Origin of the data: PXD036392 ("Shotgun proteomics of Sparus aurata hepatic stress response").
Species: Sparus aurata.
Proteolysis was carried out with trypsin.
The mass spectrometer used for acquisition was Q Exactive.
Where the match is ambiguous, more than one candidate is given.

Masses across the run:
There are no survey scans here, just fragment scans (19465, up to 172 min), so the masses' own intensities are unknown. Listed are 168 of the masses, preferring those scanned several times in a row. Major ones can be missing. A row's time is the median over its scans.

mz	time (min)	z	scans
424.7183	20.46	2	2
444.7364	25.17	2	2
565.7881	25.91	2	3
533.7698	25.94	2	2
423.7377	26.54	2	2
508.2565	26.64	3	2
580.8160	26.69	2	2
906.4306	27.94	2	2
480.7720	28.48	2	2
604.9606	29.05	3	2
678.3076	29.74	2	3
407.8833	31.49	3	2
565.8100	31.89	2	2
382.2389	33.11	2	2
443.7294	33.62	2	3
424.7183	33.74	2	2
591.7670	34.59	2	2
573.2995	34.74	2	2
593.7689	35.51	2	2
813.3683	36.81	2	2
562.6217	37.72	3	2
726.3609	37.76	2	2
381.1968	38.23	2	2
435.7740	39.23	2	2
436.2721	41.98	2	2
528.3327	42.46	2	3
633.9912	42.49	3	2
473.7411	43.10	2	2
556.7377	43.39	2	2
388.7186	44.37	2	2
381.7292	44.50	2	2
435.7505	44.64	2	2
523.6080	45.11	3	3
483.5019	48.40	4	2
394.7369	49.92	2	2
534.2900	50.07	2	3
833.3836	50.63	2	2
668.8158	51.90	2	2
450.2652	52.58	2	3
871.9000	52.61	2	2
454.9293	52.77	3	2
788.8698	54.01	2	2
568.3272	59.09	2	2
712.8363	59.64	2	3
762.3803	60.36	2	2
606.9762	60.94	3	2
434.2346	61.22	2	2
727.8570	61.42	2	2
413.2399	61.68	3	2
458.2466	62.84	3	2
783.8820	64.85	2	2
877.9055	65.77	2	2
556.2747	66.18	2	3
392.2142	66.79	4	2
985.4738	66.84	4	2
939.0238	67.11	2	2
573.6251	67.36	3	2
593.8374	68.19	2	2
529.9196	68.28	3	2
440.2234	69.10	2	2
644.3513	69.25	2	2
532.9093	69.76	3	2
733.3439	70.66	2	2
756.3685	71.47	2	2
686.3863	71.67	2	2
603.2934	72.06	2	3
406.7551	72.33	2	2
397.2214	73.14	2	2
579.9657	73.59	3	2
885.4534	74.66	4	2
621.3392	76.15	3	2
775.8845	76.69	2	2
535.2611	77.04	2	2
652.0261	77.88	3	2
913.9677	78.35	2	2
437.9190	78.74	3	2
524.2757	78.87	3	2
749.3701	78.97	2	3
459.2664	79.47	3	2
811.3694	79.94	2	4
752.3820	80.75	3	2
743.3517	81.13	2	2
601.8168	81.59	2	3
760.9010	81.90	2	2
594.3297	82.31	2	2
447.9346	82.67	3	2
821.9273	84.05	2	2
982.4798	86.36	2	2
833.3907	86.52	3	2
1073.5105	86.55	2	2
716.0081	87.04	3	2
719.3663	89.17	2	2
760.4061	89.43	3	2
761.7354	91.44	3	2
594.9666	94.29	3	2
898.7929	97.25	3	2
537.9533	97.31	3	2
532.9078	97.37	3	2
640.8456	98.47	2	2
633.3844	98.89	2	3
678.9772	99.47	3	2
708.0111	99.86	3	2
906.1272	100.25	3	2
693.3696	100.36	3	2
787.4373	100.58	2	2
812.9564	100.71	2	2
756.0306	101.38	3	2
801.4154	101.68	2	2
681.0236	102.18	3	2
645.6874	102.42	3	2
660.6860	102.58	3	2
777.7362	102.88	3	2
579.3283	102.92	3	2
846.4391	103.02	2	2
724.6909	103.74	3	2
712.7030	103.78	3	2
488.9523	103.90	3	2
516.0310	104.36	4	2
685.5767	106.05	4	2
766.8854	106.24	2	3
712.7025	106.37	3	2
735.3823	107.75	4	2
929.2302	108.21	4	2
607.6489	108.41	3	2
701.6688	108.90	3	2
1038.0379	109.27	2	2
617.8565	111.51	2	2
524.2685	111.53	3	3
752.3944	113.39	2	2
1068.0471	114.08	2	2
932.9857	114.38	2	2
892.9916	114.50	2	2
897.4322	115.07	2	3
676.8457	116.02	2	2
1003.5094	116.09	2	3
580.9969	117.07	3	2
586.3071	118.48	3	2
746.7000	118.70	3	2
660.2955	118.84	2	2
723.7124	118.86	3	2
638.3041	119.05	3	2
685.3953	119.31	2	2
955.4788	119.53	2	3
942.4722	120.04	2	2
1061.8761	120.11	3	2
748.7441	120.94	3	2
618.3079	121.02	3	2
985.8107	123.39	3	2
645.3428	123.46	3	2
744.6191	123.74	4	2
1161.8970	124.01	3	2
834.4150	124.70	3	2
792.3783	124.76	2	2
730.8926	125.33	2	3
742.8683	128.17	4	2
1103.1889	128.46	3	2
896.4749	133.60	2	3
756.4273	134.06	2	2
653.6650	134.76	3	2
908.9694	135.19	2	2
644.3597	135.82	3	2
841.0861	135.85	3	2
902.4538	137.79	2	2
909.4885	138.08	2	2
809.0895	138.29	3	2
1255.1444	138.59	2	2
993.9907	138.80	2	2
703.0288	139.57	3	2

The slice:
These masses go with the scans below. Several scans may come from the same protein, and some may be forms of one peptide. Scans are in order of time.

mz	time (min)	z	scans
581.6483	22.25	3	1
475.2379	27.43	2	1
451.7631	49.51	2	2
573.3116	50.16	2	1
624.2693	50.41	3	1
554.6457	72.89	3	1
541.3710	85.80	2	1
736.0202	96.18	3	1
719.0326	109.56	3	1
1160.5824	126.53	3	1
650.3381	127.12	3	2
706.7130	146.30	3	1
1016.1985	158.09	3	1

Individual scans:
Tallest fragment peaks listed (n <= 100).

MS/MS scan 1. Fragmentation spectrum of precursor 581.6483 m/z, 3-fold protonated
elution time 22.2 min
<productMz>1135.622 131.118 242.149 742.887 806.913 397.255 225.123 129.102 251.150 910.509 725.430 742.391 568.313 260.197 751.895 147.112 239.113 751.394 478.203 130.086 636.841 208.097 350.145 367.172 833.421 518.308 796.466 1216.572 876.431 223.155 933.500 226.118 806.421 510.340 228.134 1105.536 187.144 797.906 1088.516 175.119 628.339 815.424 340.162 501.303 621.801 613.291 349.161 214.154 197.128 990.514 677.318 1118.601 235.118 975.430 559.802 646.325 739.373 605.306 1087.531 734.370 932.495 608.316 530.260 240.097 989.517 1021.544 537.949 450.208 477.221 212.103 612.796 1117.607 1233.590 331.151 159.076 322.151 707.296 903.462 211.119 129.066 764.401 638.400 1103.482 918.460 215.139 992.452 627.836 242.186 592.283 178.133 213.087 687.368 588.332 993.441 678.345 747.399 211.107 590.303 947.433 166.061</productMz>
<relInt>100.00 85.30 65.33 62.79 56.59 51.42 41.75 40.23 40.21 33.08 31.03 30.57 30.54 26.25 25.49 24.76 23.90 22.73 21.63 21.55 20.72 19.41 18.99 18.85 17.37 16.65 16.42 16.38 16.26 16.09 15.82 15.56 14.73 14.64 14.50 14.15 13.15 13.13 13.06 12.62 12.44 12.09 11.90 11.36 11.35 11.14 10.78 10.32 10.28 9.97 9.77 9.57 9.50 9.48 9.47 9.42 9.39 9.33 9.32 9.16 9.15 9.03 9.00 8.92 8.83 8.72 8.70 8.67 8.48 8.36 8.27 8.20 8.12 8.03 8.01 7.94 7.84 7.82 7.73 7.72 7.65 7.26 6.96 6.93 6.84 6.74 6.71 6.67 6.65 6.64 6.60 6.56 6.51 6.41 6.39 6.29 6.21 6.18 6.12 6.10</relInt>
Rank 1: LQQTHPQNASQIHLK
Match probability: 0.99
Fragment matches:
y1 147.11
y2 260.20
y3 397.26
y4 510.34
y5 638.40
y6 725.43
y7 796.47
y8 910.51
y10 1135.62
y10 2+ 568.31
y11 2+ 636.84
y12 2+ 687.37
y13 2+ 751.39
y14 2+ 815.42
b2 242.15
b5 608.32
b7 833.42
b10 1105.54
b11 1233.59
y1-H2O 129.10
y1-NH3 130.09
y2-H2O 242.19
y9-NH3 1021.54
y10-H2O 1117.61
y10-NH3 1118.60
y10-NH3 2+ 559.80
y11-H2O 2+ 627.84
y13-H2O 2+ 742.39
y13-NH3 2+ 742.89
y14-H2O 2+ 806.42
y14-NH3 2+ 806.91
b2-NH3 225.12
b5-H2O 590.30
b10-H2O 1087.53
b10-NH3 1088.52
b11-NH3 1216.57
a2 214.15
internal AS 159.08
internal TH-CO 211.12
internal IH-CO 223.16
internal PQ 226.12
internal HP 235.12
internal TH 239.11
internal IH 251.15
internal PQN 340.16
internal QTH-H2O 349.16
internal QTH 367.17
internal HPQN 477.22
y13 2+ M+1 751.90

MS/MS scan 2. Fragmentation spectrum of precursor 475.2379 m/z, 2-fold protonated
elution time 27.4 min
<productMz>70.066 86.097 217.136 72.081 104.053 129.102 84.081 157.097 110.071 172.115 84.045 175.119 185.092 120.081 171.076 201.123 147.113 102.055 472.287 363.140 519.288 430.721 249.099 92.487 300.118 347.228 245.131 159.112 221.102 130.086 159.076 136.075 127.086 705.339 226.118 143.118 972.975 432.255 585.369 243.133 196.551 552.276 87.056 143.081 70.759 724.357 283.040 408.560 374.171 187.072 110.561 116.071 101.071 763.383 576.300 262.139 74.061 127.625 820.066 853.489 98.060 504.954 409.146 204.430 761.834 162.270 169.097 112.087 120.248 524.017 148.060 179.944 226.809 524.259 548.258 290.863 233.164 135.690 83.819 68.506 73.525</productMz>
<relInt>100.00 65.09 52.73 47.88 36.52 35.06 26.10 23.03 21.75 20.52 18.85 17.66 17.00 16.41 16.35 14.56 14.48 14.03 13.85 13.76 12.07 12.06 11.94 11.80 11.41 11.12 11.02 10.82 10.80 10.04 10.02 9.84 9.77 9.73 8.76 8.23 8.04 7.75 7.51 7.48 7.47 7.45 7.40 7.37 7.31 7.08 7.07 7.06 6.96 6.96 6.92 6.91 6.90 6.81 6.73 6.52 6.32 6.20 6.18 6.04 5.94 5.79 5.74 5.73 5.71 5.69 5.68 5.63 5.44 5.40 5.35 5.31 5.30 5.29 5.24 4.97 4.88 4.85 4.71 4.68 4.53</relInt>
Rank 1: MLESNIDK
Match probability: 0.35
Alternatives: another sequence or form 0.65
Fragment matches:
y1 147.11
y2 262.14
y5 576.30
y6 705.34
b2 245.13
b3 374.17
y1-H2O 129.10
y1-NH3 130.09
a2 217.14
imm(E-H2O) 84.05
imm(K-NH3) 84.08
imm(L/I) 86.10
imm(N) 87.06
imm(E) 102.06
imm(M) 104.05

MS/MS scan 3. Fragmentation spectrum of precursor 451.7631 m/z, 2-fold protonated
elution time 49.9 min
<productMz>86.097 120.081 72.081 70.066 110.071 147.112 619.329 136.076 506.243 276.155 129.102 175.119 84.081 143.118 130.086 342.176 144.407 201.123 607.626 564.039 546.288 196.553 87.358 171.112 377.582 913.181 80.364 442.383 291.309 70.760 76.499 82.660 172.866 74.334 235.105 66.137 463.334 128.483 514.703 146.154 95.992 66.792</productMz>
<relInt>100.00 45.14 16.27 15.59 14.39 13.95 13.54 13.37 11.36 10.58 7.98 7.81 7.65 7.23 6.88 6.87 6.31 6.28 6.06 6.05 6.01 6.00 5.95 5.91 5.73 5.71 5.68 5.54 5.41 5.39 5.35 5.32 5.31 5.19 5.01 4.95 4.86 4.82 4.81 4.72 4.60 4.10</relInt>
Rank 1: LGILTEEK
Match probability: 0.98
Fragment matches:
y1 147.11
y2 276.16
y4 506.24
y5 619.33
b2 171.11
y1-H2O 129.10
y1-NH3 130.09
a2 143.12
imm(K-NH3) 84.08
imm(L/I) 86.10

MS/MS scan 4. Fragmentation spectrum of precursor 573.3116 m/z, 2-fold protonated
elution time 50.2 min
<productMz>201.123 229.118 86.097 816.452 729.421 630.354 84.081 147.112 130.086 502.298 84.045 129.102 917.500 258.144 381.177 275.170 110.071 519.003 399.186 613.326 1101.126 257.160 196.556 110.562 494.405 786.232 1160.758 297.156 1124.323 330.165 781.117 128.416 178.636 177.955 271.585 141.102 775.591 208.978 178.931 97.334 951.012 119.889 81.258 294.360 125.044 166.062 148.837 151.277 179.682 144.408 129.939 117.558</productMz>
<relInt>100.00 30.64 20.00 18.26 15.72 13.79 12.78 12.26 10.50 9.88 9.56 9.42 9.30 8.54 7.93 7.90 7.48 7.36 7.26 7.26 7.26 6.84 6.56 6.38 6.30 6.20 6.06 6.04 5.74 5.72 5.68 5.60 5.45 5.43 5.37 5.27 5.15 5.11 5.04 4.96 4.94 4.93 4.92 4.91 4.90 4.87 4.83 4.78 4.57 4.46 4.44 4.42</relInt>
Rank 1: DLTSVQNLQK
Match probability: 0.99
Fragment matches:
y1 147.11
y2 275.17
y4 502.30
y5 630.35
y6 729.42
y7 816.45
y8 917.50
b2 229.12
b3 330.17
y1-H2O 129.10
y1-NH3 130.09
y2-H2O 257.16
y2-NH3 258.14
y5-NH3 613.33
b4-H2O 399.19
a2 201.12
imm(Q-NH3) 84.05
imm(K-NH3) 84.08
imm(L/I) 86.10

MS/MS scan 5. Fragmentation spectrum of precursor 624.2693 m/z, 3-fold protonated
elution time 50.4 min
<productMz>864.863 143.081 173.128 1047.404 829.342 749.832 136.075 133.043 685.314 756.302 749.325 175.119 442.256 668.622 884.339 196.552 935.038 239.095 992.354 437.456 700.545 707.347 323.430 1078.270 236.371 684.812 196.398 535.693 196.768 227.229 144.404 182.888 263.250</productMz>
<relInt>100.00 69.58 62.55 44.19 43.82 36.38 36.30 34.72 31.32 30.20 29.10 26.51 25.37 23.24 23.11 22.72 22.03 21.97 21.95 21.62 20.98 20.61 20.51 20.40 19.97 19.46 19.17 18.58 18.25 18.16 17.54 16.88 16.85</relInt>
Rank 1: AAAC[+57.0215]EC[+57.0215]DREAALC[+57.0215]FAR
Match probability: 0.90
Fragment matches:
y1 175.12
y11 2+ 684.81
y12 2+ 749.33
y13 2+ 829.34
y14 2+ 864.86
b2 143.08
imm(C(cam)) 133.04
y11 2+ M+1 685.31
y12 2+ M+1 749.83

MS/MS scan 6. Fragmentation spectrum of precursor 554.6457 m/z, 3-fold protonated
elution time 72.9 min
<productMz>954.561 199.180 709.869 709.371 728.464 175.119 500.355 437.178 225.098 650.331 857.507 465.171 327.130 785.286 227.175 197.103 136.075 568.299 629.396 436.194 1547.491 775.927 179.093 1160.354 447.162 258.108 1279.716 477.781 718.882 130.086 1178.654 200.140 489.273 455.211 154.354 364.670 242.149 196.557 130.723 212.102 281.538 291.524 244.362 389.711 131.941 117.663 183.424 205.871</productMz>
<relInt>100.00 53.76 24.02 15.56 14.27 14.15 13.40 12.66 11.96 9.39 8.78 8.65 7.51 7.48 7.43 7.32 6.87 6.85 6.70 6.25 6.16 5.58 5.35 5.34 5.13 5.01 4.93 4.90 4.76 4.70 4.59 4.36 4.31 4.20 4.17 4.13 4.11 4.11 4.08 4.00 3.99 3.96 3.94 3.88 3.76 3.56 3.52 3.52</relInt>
Rank 1: LIQESHPEVELIVR
Match probability: 0.99
Fragment matches:
y1 175.12
y4 500.36
y5 629.40
y6 728.46
y7 857.51
y8 954.56
y8 2+ 477.78
y10 1178.65
b2 227.18
y12-H2O 2+ 709.37
y12-NH3 2+ 709.87
a2 199.18
internal SH-CO 197.10
internal SH 225.10
internal IQ 242.15
internal QE 258.11
internal PEVE 455.21
internal PEVEL 568.30

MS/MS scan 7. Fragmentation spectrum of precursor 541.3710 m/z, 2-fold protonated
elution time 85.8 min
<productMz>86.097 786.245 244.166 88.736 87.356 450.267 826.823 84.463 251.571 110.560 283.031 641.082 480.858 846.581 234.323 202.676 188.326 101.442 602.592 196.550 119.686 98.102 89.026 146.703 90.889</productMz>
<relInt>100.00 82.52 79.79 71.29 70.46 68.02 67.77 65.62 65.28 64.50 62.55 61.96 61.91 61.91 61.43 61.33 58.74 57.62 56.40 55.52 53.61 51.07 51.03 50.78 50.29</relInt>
Rank 1: IELKKLLPK
Match probability: 0.60
Alternatives: another sequence or form 0.40
Fragment matches:
y2 244.17
imm(L/I) 86.10

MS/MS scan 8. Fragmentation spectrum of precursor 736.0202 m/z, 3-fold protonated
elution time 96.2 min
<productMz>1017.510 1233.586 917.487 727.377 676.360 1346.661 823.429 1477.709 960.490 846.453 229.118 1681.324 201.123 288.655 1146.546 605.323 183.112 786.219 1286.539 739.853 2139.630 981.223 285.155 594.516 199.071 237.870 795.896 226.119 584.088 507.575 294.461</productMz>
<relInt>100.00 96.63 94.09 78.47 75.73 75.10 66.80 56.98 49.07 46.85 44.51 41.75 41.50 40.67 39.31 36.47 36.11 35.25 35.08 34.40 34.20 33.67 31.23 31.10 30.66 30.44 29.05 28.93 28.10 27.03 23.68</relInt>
Rank 1: LDDTGNLMISEGHFASETIR
Match probability: 0.99
Fragment matches:
y5 605.32
y6 676.36
y7 823.43
y8 960.49
y9 1017.51
y10 1146.55
y11 1233.59
y12 1346.66
y13 1477.71
y14 2+ 795.90
b2 229.12
a2 201.12
internal GNL 285.16

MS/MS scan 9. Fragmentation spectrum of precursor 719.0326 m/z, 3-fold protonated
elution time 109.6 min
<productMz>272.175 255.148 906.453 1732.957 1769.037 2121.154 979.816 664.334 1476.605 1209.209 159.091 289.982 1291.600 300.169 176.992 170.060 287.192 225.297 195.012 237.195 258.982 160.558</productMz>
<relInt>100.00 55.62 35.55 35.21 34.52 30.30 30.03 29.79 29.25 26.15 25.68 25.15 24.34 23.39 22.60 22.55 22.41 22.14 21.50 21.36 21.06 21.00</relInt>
Rank 1: WLADQGHSVVGVEISEMAVK
Match probability: 0.60
Alternatives: another sequence or form 0.40
Fragment matches:
y6 664.33
y8 906.45
b2 300.17
a2 272.18
imm(W) 159.09

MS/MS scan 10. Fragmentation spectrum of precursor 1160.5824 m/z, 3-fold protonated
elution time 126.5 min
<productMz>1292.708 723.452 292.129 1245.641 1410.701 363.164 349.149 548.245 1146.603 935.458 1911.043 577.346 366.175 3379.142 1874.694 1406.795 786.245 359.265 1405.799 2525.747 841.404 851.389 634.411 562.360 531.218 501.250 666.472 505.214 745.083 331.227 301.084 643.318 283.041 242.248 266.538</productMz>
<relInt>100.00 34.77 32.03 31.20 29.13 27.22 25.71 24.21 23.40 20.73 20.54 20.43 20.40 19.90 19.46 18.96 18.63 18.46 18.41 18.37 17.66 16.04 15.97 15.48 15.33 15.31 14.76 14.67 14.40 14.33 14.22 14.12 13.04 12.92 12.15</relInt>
Rank 1: GQYQALSQDPNSLSNLDQDLPNNMIHQVVIK
Match probability: 0.60
Alternatives: another sequence or form 0.40
Fragment matches:
y3 359.27
y6 723.45
y11 1292.71
y12 1405.80
b3 349.15
b5 548.25
b5-NH3 531.22
b6-H2O 643.32
internal YQA 363.16
y12 M+1 1406.80

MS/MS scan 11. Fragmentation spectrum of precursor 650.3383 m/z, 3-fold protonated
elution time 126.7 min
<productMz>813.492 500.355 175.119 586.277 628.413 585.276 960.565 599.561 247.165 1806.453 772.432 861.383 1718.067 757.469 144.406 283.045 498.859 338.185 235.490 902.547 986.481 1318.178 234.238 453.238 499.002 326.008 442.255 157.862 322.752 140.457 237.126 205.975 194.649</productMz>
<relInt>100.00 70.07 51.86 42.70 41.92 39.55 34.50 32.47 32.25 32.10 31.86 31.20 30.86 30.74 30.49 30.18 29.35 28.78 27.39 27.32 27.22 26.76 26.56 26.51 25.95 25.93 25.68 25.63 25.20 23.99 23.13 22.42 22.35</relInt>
Rank 1: AGTFHAFEQFGQQLLVR
Match probability: 0.90
Fragment matches:
y1 175.12
y4 500.36
y5 628.41
y7 813.49
y8 960.57
b6 585.28
b8 861.38

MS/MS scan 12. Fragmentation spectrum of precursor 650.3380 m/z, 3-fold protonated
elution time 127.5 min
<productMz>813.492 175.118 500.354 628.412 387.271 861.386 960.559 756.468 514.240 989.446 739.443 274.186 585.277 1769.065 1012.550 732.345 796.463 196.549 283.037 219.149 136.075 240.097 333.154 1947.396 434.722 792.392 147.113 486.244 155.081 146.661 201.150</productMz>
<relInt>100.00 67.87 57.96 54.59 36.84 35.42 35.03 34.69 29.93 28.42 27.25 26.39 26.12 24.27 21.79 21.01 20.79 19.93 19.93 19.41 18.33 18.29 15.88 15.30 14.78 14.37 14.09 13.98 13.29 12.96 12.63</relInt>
The same precursor as scan 11. The peaks in common include that scan's b6, b8, y1, y4, y5, y7 and y8.
Rank 1: AGTFHAFEQFGQQLLVR
Match probability: 0.99
Fragment matches:
y1 175.12
y2 274.19
y3 387.27
y4 500.35
y5 628.41
y6 756.47
y7 813.49
y8 960.56
b5 514.24
b6 585.28
b7 732.35
b8 861.39
b9 989.45
y6-NH3 739.44
y7-NH3 796.46
a5 486.24
internal QFG 333.15

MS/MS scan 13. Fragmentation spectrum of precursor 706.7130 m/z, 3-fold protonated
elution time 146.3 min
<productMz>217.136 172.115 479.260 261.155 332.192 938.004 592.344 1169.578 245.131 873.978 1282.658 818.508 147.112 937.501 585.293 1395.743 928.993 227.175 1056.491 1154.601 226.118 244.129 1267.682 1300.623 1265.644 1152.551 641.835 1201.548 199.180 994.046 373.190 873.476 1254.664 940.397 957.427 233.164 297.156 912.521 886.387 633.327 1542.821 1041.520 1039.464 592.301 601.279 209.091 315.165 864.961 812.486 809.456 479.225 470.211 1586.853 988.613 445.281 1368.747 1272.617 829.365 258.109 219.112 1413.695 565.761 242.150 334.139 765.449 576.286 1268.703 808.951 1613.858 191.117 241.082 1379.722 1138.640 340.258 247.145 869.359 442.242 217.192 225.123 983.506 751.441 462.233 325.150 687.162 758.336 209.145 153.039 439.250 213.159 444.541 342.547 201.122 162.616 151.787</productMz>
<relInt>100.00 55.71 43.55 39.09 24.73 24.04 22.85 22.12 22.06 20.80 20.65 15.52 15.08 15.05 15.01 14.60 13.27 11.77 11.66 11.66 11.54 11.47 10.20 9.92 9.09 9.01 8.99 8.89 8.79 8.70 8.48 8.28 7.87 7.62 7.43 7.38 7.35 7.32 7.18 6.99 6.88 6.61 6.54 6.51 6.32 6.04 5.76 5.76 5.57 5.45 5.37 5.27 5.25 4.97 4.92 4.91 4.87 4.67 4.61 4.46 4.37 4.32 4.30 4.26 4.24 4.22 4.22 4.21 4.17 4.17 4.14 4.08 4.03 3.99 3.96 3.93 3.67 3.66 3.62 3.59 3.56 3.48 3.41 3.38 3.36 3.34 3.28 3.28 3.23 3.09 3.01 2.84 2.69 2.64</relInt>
Rank 1: MLQEDELRDAVLLIFANK
Match probability: 0.99
Fragment matches:
y1 147.11
y2 261.16
y3 332.19
y4 479.26
y5 592.34
y7 818.51
y9 988.61
y13 2+ 751.44
y14 2+ 808.95
y15 2+ 873.48
y16 2+ 937.50
y17 2+ 994.05
b2 245.13
b3 373.19
b9 2+ 565.76
b10 1201.55
b10 2+ 601.28
b11 1300.62
b12 1413.70
y2-NH3 244.13
y3-NH3 315.17
y4-NH3 462.23
y15-NH3 2+ 864.96
y16-NH3 2+ 928.99
a2 217.14
a11 1272.62
internal FA-CO 191.12
internal LL-CO 199.18
internal VL 213.16
internal FA 219.11
internal LL 227.18
internal LQ 242.15
internal QE 258.11
internal LLI 340.26
internal RDAV 442.24
internal LIFA 445.28
y14 2+ M+1 809.46
y16 2+ M+1 938.00

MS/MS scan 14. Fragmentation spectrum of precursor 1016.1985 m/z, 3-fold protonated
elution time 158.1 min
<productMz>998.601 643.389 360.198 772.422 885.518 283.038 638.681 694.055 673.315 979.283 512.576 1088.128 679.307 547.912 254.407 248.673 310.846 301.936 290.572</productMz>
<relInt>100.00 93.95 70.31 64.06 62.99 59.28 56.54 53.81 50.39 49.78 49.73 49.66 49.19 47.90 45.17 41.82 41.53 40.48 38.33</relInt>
Rank 1: MAQAFN[+0.9840]TTVAALEDELTQLILEGLINAR
Match probability: 0.35
Alternatives: MAQAFNTTVAALEDELTQ[+0.9840]LILEGLINAR 0.10; MAQ[+0.9840]AFNTTVAALEDELTQLILEGLINAR 0.10; MAQAFNTTVAALEDELTQLILEGLINAR with an M+1 precursor 0.05; another sequence or form 0.40
Deamidation and a 13C precursor both add about 1 Da.
Fragment matches (top candidate):
y3 360.20
y6 643.39
y7 772.42
y8 885.52
y9 998.60

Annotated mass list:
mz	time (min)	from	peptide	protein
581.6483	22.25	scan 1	LQQTHPQNASQIHLK	SPTAN1
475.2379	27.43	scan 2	MLESNIDK (only a guess)	thiopurine S-methyltransferase (A0A671VXK9), if the peptide is right
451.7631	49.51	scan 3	LGILTEEK	SPTAN1
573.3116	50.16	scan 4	DLTSVQNLQK	SPTAN1
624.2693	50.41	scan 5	AAAC[+57.0215]EC[+57.0215]DREAALC[+57.0215]FAR	Phospholipase A2 (A0A671X8K3)
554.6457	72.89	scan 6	LIQESHPEVELIVR	SPTAN1
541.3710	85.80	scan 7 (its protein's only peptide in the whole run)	IELKKLLPK (uncertain)	Uncharacterized protein (A0A671WA13), if the peptide is right (rests on one peptide)
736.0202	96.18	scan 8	LDDTGNLMISEGHFASETIR	SPTAN1
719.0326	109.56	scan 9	WLADQGHSVVGVEISEMAVK (uncertain)	thiopurine S-methyltransferase (A0A671VXK9), if the peptide is right
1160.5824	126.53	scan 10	GQYQALSQDPNSLSNLDQDLPNNMIHQVVIK (uncertain)	UGGT2, if the peptide is right
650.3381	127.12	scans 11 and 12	AGTFHAFEQFGQQLLVR	SPTAN1
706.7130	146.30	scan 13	MLQEDELRDAVLLIFANK	a variant or close relative of arf2a
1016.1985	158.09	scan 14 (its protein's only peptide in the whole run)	MAQAFN[+0.9840]TTVAALEDELTQLILEGLINAR (only a guess)	GPS1, if the peptide is right (rests on one peptide)

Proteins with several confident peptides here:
- Scans 1, 3, 4, 6, 8, 11 and 12: 6 peptides of Spectrin alpha chain, non-erythrocytic 1 (SPTAN1, A0A671Y1K4). These scans cover residues 102-121, 238-251, 344-358, 465-472, 732-741 and 1417-1433 of its 2502 residues.